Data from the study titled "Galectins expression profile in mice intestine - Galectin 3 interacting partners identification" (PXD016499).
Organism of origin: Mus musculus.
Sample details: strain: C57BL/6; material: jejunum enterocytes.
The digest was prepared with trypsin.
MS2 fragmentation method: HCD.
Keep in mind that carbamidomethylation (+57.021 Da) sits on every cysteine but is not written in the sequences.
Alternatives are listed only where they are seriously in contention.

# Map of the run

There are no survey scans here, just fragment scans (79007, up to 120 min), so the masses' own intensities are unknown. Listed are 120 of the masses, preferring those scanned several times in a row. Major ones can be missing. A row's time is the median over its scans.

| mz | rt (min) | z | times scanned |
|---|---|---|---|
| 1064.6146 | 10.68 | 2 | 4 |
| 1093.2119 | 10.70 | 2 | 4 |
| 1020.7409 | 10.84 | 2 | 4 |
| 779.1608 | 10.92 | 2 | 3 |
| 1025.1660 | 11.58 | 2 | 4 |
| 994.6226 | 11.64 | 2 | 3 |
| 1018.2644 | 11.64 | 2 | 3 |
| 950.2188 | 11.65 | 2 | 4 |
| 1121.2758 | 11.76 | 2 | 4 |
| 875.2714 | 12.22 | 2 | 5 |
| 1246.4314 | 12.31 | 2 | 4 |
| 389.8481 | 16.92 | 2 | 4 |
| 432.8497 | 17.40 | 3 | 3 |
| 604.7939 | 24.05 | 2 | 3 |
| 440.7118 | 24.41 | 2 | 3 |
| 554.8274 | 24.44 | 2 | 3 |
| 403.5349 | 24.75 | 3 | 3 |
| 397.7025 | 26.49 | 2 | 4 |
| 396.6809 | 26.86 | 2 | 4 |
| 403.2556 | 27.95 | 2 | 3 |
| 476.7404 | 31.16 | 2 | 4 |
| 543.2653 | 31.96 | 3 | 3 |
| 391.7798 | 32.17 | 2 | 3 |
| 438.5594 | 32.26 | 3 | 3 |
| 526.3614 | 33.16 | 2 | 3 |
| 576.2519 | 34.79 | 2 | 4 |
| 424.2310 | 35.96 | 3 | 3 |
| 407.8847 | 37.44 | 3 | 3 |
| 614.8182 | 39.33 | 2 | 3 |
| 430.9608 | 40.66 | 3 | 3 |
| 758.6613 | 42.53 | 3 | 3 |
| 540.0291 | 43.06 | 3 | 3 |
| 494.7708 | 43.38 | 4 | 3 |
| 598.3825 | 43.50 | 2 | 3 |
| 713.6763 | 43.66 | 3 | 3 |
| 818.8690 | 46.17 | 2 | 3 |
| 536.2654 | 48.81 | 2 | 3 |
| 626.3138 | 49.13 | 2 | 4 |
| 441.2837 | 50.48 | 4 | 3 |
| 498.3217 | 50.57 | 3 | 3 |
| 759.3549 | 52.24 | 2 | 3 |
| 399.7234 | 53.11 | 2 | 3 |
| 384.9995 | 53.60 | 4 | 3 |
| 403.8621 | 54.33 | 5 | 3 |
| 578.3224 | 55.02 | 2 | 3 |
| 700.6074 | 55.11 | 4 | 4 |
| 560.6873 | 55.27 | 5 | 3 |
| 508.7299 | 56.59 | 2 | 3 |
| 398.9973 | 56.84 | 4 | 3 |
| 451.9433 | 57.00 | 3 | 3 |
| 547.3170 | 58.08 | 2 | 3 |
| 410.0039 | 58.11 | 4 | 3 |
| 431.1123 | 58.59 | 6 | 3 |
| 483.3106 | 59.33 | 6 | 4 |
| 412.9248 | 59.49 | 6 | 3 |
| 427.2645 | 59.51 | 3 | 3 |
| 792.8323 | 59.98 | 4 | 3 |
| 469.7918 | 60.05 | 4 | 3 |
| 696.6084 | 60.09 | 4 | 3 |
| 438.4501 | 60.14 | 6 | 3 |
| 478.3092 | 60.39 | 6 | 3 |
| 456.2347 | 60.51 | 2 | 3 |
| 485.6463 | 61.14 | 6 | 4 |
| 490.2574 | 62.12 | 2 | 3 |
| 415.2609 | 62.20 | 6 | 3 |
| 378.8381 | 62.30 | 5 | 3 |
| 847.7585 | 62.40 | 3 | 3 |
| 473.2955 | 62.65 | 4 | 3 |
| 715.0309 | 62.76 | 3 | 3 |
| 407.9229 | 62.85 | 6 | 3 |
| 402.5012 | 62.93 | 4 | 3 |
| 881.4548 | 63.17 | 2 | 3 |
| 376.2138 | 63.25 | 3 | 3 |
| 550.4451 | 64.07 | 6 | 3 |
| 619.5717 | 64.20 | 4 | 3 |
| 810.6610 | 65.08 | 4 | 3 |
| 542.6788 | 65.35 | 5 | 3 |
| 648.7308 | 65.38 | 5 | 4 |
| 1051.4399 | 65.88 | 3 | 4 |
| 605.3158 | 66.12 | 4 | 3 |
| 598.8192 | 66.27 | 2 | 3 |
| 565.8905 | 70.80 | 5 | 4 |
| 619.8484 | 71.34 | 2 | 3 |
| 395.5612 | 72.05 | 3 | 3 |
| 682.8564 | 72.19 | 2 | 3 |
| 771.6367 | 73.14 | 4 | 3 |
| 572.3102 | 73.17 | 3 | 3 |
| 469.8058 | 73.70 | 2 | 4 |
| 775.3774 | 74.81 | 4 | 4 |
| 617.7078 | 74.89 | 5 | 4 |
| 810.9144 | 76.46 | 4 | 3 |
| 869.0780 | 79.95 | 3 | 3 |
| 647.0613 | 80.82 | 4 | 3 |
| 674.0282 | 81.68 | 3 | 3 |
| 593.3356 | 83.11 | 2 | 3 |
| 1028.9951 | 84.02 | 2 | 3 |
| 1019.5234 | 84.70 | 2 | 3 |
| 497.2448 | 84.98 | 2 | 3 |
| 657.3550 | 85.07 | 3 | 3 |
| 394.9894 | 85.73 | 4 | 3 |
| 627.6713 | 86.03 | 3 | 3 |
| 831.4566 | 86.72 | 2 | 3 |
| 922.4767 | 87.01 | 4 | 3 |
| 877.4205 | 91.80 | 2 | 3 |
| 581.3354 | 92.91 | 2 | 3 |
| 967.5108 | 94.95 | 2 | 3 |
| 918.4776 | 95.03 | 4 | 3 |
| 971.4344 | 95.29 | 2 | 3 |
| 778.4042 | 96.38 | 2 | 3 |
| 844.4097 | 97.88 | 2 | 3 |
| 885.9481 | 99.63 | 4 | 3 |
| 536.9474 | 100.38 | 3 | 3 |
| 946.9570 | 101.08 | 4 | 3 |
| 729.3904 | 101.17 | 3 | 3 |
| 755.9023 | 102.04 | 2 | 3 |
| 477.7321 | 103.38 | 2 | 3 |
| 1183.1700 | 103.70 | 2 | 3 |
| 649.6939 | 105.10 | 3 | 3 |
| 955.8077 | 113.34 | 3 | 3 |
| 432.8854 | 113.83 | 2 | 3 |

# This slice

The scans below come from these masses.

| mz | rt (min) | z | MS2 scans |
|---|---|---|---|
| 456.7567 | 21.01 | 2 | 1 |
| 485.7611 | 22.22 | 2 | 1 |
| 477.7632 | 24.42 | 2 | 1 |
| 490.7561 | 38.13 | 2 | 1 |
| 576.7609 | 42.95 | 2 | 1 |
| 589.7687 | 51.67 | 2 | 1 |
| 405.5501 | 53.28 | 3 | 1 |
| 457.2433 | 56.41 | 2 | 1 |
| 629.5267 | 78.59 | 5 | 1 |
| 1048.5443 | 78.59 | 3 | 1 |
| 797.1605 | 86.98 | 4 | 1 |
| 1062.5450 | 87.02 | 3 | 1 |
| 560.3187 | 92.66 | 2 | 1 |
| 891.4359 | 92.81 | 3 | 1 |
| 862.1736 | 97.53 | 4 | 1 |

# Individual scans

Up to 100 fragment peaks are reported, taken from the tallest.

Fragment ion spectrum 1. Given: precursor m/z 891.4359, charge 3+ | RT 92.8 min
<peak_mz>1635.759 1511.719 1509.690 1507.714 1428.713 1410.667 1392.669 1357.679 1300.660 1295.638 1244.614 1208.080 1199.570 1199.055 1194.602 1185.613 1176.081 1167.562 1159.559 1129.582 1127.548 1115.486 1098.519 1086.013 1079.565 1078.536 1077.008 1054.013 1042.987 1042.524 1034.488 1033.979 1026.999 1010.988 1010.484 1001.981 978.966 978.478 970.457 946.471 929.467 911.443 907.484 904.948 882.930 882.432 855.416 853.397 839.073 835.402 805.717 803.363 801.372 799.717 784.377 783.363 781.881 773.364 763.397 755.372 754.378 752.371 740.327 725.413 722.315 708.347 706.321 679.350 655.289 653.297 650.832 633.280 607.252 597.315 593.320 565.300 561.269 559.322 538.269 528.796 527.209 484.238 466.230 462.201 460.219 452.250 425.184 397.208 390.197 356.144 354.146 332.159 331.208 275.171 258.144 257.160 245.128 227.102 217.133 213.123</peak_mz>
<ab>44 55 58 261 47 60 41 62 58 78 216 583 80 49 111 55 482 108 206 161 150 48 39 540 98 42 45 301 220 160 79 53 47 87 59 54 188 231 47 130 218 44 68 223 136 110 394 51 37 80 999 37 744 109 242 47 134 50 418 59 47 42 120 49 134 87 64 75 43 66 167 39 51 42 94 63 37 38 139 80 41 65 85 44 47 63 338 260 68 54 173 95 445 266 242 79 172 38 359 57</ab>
Annotation: y20³⁺ (805.717), y20²⁺ (1208.080), y18²⁺ (1086.013), y20-CH4SO²⁺ (1176.081), y3 (331.208), y14²⁺ (855.416), y18-CH4SO²⁺ (1054.013), b3 (258.144), y16²⁺ (978.478), y15²⁺ (904.948), y19²⁺ (1159.559), y11²⁺ (650.832), y19-CH4SO²⁺ (1127.548), y13²⁺ (781.881), y16-CH4SO²⁺ (946.471), int(PFS) (332.159), y10²⁺ (593.320), y12²⁺ (708.347), y20-NH3²⁺ (1199.570), y9²⁺ (528.796), y17-NH3²⁺+i (1034.488), int(PFSQM[Oxidation]V) (706.321), y11 (1300.660), y17-NH3²⁺ (1033.979), int(PFSQM[Oxidation]) (607.252), y13-NH3²⁺ (773.364), y20-H2O²⁺ (1199.055), int(PFSQ) (460.219), y18-H2O²⁺ (1077.008), int(SQM[Oxidation]V) (462.201), y5 (559.322)
Putative peptide: TGVPFSQM[Oxidation]VFFDDENRNIIDVGR
Confidence: fairly high, 90%

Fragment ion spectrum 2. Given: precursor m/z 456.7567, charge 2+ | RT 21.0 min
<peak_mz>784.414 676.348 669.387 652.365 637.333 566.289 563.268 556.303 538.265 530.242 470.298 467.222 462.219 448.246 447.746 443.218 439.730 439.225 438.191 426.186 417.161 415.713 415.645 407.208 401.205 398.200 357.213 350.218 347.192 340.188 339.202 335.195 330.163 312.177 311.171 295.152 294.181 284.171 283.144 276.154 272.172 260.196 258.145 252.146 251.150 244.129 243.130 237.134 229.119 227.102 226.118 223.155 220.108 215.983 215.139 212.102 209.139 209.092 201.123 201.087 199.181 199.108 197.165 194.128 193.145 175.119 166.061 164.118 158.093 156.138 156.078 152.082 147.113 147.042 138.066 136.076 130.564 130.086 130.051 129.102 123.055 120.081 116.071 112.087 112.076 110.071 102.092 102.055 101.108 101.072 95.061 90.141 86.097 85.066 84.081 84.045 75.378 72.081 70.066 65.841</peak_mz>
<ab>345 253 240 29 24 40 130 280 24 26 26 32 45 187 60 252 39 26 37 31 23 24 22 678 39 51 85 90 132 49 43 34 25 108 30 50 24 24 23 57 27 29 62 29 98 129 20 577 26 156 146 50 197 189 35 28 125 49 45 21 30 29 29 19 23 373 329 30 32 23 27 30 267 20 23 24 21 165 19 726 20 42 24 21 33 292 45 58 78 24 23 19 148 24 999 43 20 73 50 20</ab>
Annotation: immonium K-NH3 (84.081), y1 (175.119), y6 (784.414), immonium H (110.071), y4 (556.303), y3 (443.218), y5 (669.387), p-NH3²⁺ (448.246), b2-NH3 (227.102), immonium L/I (86.097), b2-H2O (226.118), b2 (244.129), y2 (312.177), b3 (357.213), a1 (101.108), y2-NH3 (295.152), b3-NH3 (340.188), b3-H2O (339.202), y5²⁺ (335.195), y1-NH3 (158.093), y5-NH3 (652.365), b4 (470.298), immonium R-NH3 (112.087)
Putative peptide: KDILMHR
Confidence: high, 99%
Likely also present: VHLTDAEK, 2+, precursor 456.74. Ions: y1 (147.113), b2 (237.134), y2 (276.154), y3 (347.192), b3 (350.218), y4 (462.219), y5 (563.268), b5 (566.289), b6 (637.333), y6 (676.348)

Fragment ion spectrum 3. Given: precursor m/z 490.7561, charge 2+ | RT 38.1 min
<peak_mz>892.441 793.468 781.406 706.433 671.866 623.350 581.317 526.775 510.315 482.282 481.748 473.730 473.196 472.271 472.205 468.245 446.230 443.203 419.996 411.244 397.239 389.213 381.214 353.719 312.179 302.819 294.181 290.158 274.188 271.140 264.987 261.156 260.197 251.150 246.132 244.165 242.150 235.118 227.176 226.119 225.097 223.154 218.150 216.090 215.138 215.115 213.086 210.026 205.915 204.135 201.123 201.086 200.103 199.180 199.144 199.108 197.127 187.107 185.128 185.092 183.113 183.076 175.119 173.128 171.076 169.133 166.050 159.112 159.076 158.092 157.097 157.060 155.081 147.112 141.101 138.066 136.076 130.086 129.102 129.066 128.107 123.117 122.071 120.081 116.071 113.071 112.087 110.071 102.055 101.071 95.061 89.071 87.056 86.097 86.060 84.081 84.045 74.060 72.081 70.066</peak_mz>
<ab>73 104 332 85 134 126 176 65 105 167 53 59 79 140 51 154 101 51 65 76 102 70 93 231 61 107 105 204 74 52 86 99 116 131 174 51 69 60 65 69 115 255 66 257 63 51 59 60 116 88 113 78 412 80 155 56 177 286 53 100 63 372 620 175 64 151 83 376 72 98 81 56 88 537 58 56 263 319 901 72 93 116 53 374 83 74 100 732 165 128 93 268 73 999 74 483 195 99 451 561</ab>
Annotation: immonium L/I (86.097), y1-H2O (129.102), y1 (147.112), immonium K-NH3 (84.081), b2 (200.103), immonium F (120.081), b2-NH3 (183.076), y7 (781.406), y1-NH3 (130.086), immonium E-H2O (84.045), immonium E (102.055), y4 (468.245), immonium Q (101.071), y2 (294.181), y8-H2O²⁺ (446.230), y3 (381.214), y8-NH3 (892.441), p-H2O²⁺ (481.748), b3 (271.140)
Putative peptide: AQAELSSFK
Confidence: high, 99%

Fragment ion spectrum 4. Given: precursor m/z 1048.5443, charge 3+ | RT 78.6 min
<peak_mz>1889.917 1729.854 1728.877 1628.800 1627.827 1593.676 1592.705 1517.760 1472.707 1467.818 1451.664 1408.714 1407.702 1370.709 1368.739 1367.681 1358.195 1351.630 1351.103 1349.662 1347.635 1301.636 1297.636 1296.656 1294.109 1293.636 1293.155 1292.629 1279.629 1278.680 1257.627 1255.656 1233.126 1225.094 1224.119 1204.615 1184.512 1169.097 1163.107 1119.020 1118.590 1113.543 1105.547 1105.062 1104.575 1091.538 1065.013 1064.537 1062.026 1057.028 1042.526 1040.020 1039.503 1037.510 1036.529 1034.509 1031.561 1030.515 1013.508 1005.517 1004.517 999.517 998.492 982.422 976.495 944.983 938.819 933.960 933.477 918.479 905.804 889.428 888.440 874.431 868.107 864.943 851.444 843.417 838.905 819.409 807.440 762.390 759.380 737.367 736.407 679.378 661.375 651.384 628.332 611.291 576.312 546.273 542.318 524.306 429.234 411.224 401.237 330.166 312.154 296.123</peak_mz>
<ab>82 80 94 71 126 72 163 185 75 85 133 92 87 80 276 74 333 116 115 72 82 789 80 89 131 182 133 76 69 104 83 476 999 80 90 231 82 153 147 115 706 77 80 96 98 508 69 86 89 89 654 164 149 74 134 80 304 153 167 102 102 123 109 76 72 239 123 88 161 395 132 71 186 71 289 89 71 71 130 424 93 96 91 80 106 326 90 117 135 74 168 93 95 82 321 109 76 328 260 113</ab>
Annotation: y23²⁺ (1233.126), y24²⁺ (1301.636), y11 (1118.590), p-H2O³⁺ (1042.526), y12 (1255.656), y8 (819.409), y9 (918.479), y25²⁺ (1358.195), b3 (330.166), b6 (679.378), b4 (429.234), y10 (1031.561), y13 (1368.739), b3-H2O (312.154), b17²⁺ (944.983), y22²⁺ (1204.615), b16²⁺ (888.440), y6 (576.312), b18²⁺ (1013.508), y17²⁺ (933.477), y21²⁺ (1169.097), b21²⁺ (1163.107), y12²⁺ (628.332), y24-NH3²⁺ (1293.155), b15²⁺ (838.905), y15 (1627.827), y26³⁺ (938.819), a6 (651.384), b4-H2O (411.224), b7 (736.407), b12 (1278.680), b18-H2O²⁺ (1004.517), b20-H2O²⁺ (1104.575), b20-NH3²⁺ (1105.062), y7 (762.390), b5 (542.318), y16 (1728.877), b8 (807.440), b6-H2O (661.375), y23-H2O²⁺ (1224.119), y19²⁺ (1062.026), b19²⁺ (1057.028), y16²⁺ (864.943), y14 (1467.818), b5-H2O (524.306), y24-H2O²⁺ (1292.629), a4 (401.237), y25-NH3²⁺ (1349.662)
Putative peptide: ESIVLHGATLQEHTCVLHSIVGWGSTVGR
Confidence: high, 99%

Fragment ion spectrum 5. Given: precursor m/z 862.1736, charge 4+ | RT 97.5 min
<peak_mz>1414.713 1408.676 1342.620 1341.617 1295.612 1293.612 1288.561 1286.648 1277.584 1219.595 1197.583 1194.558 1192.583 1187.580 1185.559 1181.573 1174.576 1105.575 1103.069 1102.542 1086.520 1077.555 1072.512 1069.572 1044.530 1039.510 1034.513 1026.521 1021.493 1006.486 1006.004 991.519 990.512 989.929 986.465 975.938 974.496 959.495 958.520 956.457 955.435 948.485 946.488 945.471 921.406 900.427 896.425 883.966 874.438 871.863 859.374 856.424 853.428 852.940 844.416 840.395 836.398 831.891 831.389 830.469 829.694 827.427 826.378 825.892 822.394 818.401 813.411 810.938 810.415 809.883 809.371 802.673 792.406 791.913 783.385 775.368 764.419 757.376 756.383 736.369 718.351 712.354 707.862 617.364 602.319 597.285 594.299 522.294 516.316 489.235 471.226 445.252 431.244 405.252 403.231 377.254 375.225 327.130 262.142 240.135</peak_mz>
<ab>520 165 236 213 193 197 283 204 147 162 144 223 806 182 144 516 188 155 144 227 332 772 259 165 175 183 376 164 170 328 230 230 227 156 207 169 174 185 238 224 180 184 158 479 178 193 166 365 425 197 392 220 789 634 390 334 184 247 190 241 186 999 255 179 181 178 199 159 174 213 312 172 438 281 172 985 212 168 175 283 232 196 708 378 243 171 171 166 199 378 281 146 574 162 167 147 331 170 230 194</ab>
Annotation: b15²⁺ (827.427), y10 (1192.583), y9 (1077.555), b12²⁺ (707.862), y7²⁺ (431.244), b12 (1414.713), y5 (617.364), b19²⁺ (1034.513), b16²⁺ (883.966), y14²⁺ (840.395), b14²⁺ (791.913), y14-H2O²⁺+i (831.891), y12²⁺ (718.351), y8+i (991.519), b18²⁺ (1006.004), y8 (990.512), b24²⁺ (1341.617), y6 (764.419), y26³⁺ (986.465), b11 (1286.648), y4 (516.316), int(PAA) (240.135), y14-H2O²⁺ (831.389), y10-H2O (1174.576), b8 (959.495), b17²⁺ (948.485), b10 (1187.580), b13²⁺ (756.383), b14-NH3²⁺ (783.385), b10²⁺ (594.299), int(PAALED) (597.285), y3 (403.231), b22-H2O²⁺ (1219.595)
Putative peptide: KTVCIYGHLDVQPAALEDGWDSEPFTLVER
Confidence: high, 99%

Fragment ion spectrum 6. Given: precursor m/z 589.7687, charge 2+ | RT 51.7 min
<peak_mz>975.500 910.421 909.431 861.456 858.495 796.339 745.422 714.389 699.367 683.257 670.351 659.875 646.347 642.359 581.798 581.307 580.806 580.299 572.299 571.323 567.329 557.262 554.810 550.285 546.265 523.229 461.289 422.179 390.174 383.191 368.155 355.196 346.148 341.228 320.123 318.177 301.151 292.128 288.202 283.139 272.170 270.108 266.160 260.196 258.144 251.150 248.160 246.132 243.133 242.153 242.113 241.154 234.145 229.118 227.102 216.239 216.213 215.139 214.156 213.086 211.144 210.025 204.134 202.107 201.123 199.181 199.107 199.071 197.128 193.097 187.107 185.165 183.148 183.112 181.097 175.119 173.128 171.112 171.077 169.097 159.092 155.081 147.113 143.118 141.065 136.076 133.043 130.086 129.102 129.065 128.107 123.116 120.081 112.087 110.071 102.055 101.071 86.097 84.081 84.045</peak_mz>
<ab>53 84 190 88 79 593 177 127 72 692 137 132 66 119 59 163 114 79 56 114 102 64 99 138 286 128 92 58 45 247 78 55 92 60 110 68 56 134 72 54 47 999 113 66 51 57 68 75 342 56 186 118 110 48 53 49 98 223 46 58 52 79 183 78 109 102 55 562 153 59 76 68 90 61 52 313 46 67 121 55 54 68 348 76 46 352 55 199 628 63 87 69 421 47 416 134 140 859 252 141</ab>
Annotation: b3 (270.108), immonium L/I (86.097), y5 (683.257), y6 (796.339), b2 (199.071), y1 (175.119), b4 (383.191), y7 (909.431), a3 (242.113), y4 (523.229), a2 (171.077), y3 (422.179), immonium C(cam) (133.043), a4 (355.196), immonium R-NH3 (112.087)
Putative peptide: [Delta:H(2)C(2)]-DGALICTSCR
Confidence: fairly high, 85%

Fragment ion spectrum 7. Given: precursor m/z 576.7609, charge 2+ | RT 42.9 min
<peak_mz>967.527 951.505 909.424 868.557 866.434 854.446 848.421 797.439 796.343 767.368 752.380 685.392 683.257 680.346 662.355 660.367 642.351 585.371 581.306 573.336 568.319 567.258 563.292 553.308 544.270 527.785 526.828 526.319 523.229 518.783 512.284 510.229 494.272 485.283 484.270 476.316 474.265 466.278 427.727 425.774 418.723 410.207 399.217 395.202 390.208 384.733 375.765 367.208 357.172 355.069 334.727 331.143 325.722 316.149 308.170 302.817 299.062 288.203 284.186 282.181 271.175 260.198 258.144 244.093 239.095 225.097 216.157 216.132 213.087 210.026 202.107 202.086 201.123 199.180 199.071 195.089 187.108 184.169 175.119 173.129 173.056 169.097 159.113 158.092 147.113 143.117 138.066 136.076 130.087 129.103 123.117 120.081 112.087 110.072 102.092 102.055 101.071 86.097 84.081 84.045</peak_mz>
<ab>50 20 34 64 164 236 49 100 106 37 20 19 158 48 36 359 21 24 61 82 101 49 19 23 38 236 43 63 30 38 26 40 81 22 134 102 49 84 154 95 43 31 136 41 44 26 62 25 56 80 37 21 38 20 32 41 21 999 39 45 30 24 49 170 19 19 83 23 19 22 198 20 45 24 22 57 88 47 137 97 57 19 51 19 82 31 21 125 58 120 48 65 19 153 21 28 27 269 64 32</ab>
Relative to scan 6, the neutral mass is about 26.02 Da lighter. Shared peaks include scan 6's y1, y4, y5, y6 and y7. Moved by the same mass: scan 6's b2 to 173.056, b3 to 244.093, b4 to 357.172.
Annotation: immonium L/I (86.097), b3 (244.093), y5 (683.257), y1 (175.119), y6 (796.343), b2 (173.056), b4 (357.172), y7 (909.424), y4 (523.229), y1-NH3 (158.092), immonium R-NH3 (112.087)
Putative peptide: DGALICTSCR
Confidence: fairly high, 90%

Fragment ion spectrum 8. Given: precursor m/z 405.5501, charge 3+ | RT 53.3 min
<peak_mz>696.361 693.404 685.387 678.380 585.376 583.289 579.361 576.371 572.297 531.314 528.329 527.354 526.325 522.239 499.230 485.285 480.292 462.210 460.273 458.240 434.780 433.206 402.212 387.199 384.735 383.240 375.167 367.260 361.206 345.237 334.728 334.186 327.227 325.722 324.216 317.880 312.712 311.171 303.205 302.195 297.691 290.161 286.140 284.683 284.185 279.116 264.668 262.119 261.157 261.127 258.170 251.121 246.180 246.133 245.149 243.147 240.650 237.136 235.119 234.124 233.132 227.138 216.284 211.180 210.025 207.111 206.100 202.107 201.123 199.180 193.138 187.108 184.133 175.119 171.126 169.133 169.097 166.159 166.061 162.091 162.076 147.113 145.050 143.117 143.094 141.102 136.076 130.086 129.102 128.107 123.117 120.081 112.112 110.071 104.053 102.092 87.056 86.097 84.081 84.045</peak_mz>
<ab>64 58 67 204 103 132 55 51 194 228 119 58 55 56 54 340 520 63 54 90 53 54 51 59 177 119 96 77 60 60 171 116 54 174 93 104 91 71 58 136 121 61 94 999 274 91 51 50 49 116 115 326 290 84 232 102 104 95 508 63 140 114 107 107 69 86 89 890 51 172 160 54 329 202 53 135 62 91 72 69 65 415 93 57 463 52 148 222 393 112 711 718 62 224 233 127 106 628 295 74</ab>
Annotation: immonium F (120.081), immonium L/I (86.097), y4 (480.292), y1 (147.113), y1-H2O (129.102), immonium K-NH3 (84.081), y2 (246.180), immonium M (104.053), immonium H (110.071), y1-NH3 (130.086), a2 (233.132), y3 (383.240), int(VPH) (334.186), b2 (261.127), immonium N (87.056), y4²⁺ (240.650), b3 (375.167), b4-CH4SO (458.240), b3-CH4SO (311.171), y6 (693.404), b4 (522.239), y5 (579.361)
Putative peptide: M[Oxidation]LNFNVPHVK
Confidence: high, 99%

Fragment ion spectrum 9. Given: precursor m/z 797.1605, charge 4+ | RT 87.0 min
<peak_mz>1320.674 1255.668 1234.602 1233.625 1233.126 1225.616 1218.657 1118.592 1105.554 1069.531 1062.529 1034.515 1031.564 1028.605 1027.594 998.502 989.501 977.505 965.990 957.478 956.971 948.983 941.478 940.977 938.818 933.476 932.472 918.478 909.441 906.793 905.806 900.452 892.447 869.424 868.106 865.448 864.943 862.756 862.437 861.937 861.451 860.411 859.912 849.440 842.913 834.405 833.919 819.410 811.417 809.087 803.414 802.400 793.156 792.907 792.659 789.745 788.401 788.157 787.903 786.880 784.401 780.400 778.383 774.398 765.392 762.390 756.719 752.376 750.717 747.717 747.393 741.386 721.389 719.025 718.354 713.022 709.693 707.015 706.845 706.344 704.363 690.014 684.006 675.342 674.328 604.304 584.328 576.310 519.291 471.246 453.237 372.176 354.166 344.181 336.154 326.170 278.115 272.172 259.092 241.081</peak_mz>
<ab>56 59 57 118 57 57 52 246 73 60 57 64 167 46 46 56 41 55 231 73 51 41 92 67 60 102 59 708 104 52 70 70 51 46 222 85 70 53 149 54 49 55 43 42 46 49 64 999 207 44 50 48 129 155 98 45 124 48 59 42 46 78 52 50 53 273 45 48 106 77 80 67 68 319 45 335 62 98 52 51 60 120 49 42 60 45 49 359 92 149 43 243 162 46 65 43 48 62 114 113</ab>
Against scan 4, this peptide measures about 42.00 Da heavier. The peaks in common include scan 4's y9, y10, y11, y12, y16²⁺, y17²⁺, y23²⁺ and y26³⁺. Shifted by that mass: that scan's b3 to 372.176, b4 to 471.246, b5 to 584.328, b6 to 721.389, b8 to 849.440.
Annotation: y8 (819.410), y9 (918.478), y6 (576.310), b19³⁺ (719.025), y7 (762.390), y11 (1118.592), b3 (372.176), b17²⁺ (965.990), y24³⁺ (868.106), y10 (1031.564), b3-H2O (354.166), p-NH3⁴⁺ (792.907), b4 (471.246), p-NH3⁴⁺+i (793.156), b18³⁺ (690.014), y23²⁺+i (1233.625), b2 (259.092), b2-H2O (241.081), b16²⁺ (909.441), y17²⁺ (933.476), p-H2O⁴⁺ (792.659), y5 (519.291), y16²⁺+i (865.448), b17-NH3²⁺ (957.478), y16²⁺ (864.943), y25³⁺ (905.806), b6 (721.389), b18²⁺ (1034.515), y26⁴⁺ (704.363), b19-NH3²⁺ (1069.531), y26³⁺ (938.818), b9-H2O (932.472), y12 (1255.668), y23²⁺ (1233.126), b12 (1320.674), b15²⁺+i (860.411), b17-H2O²⁺ (956.971), y22³⁺ (803.414), b5 (584.328), a3 (344.181), b20³⁺ (756.719), b21³⁺ (789.745), b15²⁺ (859.912), b4-H2O (453.237), b8 (849.440)
Putative peptide: [Acetyl]-ESIVLHGATLQEHTCVLHSIVGWGSTVGR
Confidence: medium, 80%

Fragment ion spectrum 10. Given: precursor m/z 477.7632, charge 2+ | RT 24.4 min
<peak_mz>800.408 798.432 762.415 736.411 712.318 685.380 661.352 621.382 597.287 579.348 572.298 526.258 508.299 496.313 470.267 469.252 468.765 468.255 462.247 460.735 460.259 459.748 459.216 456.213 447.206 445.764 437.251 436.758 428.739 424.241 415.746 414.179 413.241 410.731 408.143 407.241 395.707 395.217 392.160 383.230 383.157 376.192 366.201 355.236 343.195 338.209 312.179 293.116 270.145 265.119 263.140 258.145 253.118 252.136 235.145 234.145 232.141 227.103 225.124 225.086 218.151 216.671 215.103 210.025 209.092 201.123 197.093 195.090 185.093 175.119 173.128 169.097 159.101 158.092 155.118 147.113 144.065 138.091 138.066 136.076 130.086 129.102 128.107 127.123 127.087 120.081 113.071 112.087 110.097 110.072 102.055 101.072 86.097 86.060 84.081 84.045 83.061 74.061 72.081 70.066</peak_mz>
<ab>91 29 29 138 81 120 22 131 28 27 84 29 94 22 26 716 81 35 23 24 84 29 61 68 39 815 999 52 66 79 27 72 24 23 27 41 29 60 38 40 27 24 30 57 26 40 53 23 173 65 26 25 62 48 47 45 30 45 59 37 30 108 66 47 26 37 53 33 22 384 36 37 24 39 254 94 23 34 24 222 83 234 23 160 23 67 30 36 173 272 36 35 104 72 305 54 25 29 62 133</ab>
Annotation: p-CH4SO²⁺ (445.764), p-NH3²⁺ (469.252), y1 (175.119), immonium K-NH3 (84.081), immonium H (110.072), b1 (155.118), b2 (270.145), a1 (127.123), y6-CH4SO (736.411), y5-CH4SO (621.382), y5 (685.380), immonium L/I (86.097), y4-CH4SO (508.299), y6 (800.408), y4 (572.298), b2-NH3 (253.118), y3 (459.216), y3-CH4SO (395.217), a3 (355.236), y2 (312.179), b2-H2O (252.136), b3 (383.230), y1-NH3 (158.092), immonium R-NH3 (112.087), b3-NH3 (366.201), b5-CH4SO (579.348), y5²⁺ (343.195), b4 (496.313)
Putative peptide: [Delta:H(2)C(2)]-KDILM[Oxidation]HR
Confidence: fairly high, 90%

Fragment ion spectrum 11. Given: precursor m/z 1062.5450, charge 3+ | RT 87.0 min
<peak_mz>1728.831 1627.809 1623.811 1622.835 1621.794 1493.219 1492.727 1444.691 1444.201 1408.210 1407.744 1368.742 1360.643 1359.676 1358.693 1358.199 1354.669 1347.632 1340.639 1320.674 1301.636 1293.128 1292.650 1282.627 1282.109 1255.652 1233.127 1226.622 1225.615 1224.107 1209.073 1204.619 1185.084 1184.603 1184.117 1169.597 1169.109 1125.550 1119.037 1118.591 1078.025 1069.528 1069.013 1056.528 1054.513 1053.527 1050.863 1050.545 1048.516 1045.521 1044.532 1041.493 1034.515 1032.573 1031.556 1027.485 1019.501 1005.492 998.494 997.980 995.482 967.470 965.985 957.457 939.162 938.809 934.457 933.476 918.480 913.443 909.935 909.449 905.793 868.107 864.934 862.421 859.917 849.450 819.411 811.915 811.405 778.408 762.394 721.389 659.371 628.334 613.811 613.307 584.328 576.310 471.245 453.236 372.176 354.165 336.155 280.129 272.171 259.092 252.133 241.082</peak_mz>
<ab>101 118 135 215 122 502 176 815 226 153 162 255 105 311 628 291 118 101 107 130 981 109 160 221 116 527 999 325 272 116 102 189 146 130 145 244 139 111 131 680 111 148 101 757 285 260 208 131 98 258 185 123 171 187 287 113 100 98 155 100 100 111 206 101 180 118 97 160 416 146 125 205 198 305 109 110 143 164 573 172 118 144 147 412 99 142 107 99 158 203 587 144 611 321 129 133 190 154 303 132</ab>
Compared with scan 4, the neutral mass is about 42.00 Da heavier. Shared peaks include scan 4's y15, y16²⁺, y17²⁺, y21²⁺, y22²⁺, y23²⁺, y24²⁺ and y25²⁺. Moved by the same mass: that scan's b3 to 372.176, b4 to 471.245, b5 to 584.328, b6 to 721.389, b7 to 778.408.
Annotation: y23²⁺ (1233.127), y24²⁺ (1301.636), p-H2O³⁺ (1056.528), y11 (1118.591), y25²⁺+i (1358.693), b3 (372.176), b4 (471.245), y8 (819.411), y12 (1255.652), y9 (918.480), b6 (721.389), b3-H2O (354.165), y25²⁺ (1358.199), y10 (1031.556), y19-NH3²⁺ (1053.527), y13 (1368.742), b17²⁺ (965.985), b16²⁺ (909.449), y6 (576.310), y22²⁺ (1204.619), b18²⁺ (1034.515), b8 (849.450), y26²⁺ (1407.744), y17²⁺ (933.476), y24-H2O²⁺ (1292.650), b5 (584.328), b2 (259.092), b19-NH3²⁺ (1069.528), y7 (762.394), b21²⁺ (1184.117), b4-H2O (453.236), b7 (778.408), b15²⁺ (859.917), y12²⁺ (628.334), y21²⁺ (1169.109), b2-H2O (241.082), b12 (1320.674), y15 (1627.809), y23-H2O²⁺ (1224.107), b19²⁺ (1078.025), b20-H2O²⁺ (1125.550), y24-NH3²⁺ (1293.128), y16²⁺ (864.934), b19-H2O²⁺ (1069.013), b17-NH3²⁺ (957.457), y18²⁺ (997.980)
Putative peptide: [Acetyl]-ESIVLHGATLQEHTCVLHSIVGWGSTVGR
Confidence: medium, 80%

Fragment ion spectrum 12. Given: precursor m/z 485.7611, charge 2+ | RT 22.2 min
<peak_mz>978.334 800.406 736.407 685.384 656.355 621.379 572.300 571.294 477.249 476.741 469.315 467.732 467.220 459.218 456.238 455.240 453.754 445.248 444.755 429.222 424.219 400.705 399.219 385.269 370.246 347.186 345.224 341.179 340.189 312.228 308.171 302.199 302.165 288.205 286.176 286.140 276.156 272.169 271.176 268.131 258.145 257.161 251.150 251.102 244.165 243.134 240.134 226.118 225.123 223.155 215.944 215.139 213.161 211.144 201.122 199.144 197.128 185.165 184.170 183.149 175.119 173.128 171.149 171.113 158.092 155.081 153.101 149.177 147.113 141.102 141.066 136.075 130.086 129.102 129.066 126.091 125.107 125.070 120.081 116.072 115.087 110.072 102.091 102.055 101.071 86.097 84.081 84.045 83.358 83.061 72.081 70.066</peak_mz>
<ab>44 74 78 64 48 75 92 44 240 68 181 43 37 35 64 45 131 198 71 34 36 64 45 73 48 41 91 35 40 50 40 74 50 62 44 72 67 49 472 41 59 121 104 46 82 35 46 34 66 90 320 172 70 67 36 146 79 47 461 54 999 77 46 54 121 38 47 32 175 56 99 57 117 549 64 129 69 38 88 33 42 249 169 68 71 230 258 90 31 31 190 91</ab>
Relative to scan 10, the neutral mass is about 16.00 Da heavier. The peaks in common include that scan's y1, y3, y4, y5 and y6. Moved by the same mass: that scan's b1 to 171.113, b2 to 286.140, b3 to 399.219.
Annotation: y1 (175.119), immonium K-NH3 (84.081), immonium H (110.072), p-NH3²⁺ (477.249), immonium L/I (86.097), y1-NH3 (158.092), y4 (572.300), y6-CH4SO (736.407), y5-CH4SO (621.379), y6 (800.406), b2 (286.140), y6²⁺ (400.705), y5 (685.384), a2 (258.145), b1 (171.113), b3 (399.219), b2-H2O (268.131), y3 (459.218)
Putative peptide: [Acetyl]-KDILM[Oxidation]HR
Confidence: fairly high, 85%

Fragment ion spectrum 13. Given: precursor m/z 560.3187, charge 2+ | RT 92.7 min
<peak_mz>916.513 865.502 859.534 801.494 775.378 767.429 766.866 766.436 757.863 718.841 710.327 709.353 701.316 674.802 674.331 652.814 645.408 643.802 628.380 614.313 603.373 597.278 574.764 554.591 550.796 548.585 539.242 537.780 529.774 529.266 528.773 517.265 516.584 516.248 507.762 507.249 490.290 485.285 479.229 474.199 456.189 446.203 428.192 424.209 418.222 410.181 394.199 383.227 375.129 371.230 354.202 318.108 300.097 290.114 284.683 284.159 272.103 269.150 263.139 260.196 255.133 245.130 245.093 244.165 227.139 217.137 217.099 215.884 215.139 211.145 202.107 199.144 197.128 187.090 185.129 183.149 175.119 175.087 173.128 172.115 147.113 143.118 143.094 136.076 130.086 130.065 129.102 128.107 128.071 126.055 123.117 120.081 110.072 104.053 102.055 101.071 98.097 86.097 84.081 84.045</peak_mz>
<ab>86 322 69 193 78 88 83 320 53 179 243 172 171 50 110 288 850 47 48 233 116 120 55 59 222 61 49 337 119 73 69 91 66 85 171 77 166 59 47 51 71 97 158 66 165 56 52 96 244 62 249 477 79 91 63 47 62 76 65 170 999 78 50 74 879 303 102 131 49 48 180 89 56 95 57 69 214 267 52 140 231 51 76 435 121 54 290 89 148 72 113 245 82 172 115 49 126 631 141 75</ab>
Annotation: b2 (255.133), a2 (227.139), immonium L/I (86.097), immonium Y (136.076), y7 (865.502), y6 (766.436), y1-H2O (129.102), b3 (354.202), y1 (147.113), y2 (260.196), y4 (490.290), immonium K-NH3 (84.081), a1 (98.097), y1-NH3 (130.086), y5 (603.373), immonium E (102.055), b4 (517.265), immonium E-H2O (84.045), y3-H2O (371.230)
Putative peptide: [Delta:H(2)C(2)]-VEVYLTELK
Confidence: fairly high, 85%

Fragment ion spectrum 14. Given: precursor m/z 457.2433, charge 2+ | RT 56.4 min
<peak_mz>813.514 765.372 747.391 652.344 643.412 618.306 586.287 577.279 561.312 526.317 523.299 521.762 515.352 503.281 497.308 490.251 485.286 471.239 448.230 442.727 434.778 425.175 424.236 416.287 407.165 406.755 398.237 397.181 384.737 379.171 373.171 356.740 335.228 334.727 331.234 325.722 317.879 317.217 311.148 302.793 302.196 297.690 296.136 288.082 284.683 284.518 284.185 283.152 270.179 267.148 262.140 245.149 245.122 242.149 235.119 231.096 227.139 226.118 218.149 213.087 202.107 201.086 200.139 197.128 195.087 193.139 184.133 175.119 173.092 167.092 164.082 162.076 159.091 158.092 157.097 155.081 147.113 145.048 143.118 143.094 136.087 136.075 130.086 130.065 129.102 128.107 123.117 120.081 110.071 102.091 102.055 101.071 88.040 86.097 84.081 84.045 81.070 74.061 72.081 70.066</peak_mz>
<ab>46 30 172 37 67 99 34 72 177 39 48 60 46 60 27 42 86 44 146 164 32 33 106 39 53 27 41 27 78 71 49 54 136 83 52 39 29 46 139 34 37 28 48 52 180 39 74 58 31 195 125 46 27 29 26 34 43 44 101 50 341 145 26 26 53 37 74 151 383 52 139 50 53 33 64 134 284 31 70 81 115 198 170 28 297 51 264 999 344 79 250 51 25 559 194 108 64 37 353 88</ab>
Annotation: immonium F (120.081), immonium L/I (86.097), immonium V (72.081), immonium H (110.071), y1-H2O (129.102), y1 (147.113), immonium E (102.055), immonium K-NH3 (84.081), y1-NH3 (130.086), b2 (311.148), b1 (164.082), y2 (262.140), a1 (136.087), immonium E-H2O (84.045), b3 (424.236), a2 (283.152), y3-H2O (373.171), b4 (523.299), y4 (490.251), b5 (652.344), immonium D (88.040)
Putative peptide: [Delta:H(2)C(2)]-HFLVEDK
Confidence: medium, 75%

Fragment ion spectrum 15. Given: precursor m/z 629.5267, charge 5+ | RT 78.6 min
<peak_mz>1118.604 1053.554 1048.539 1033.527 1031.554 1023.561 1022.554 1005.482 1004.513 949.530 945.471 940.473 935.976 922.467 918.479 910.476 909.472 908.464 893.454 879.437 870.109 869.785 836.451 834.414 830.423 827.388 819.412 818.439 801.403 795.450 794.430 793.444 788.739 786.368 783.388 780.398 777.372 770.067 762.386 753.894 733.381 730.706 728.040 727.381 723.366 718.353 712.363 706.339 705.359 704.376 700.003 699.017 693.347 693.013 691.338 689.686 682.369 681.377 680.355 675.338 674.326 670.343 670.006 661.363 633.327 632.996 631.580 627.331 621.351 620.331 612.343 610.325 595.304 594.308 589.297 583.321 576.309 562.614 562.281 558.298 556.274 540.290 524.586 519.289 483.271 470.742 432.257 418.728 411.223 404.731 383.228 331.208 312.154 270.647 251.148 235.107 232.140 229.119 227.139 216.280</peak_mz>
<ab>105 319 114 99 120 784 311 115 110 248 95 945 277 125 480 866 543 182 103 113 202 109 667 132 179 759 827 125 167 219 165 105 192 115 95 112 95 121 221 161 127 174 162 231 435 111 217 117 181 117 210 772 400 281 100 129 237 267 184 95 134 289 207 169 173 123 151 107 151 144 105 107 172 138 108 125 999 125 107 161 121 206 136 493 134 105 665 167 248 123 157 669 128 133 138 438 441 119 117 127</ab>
The same neutral mass as scan 4, in a different charge state and at about the same time. Shared peaks include that scan's y6, y7, y8, y9, y10 and y11.
Annotation: y6 (576.309), y8 (819.412), y3 (331.208), y4 (432.257), y5 (519.289), y9 (918.479), y2 (232.140), b17-H2O²⁺ (935.976), b4-H2O (411.223), y7 (762.386), b6-H2O (661.363), y8-H2O (801.403), y6-H2O (558.298), b3-H2O (312.154), y10 (1031.554), p³⁺ (1048.539), b16-H2O²⁺ (879.437), b18-H2O²⁺ (1004.513), y11 (1118.604)
Putative peptide: ESIVLHGATLQEHTCVLHSIVGWGSTVGR
Confidence: fairly high, 90%

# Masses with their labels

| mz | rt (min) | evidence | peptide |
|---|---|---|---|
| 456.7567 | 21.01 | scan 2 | KDILMHR |
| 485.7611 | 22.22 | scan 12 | [Acetyl]-KDILM[Oxidation]HR |
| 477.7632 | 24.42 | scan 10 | [Delta:H(2)C(2)]-KDILM[Oxidation]HR |
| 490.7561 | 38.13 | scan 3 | AQAELSSFK |
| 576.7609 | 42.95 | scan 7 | DGALICTSCR |
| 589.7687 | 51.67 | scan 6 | [Delta:H(2)C(2)]-DGALICTSCR |
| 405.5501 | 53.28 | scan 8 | M[Oxidation]LNFNVPHVK |
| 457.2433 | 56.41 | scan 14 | [Delta:H(2)C(2)]-HFLVEDK (uncertain) |
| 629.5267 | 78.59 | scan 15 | ESIVLHGATLQEHTCVLHSIVGWGSTVGR |
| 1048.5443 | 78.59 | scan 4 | ESIVLHGATLQEHTCVLHSIVGWGSTVGR |
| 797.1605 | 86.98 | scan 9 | [Acetyl]-ESIVLHGATLQEHTCVLHSIVGWGSTVGR (uncertain) |
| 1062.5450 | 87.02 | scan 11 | [Acetyl]-ESIVLHGATLQEHTCVLHSIVGWGSTVGR (uncertain) |
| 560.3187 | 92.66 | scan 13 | [Delta:H(2)C(2)]-VEVYLTELK |
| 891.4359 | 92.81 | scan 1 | TGVPFSQM[Oxidation]VFFDDENRNIIDVGR |
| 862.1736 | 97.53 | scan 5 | KTVCIYGHLDVQPAALEDGWDSEPFTLVER |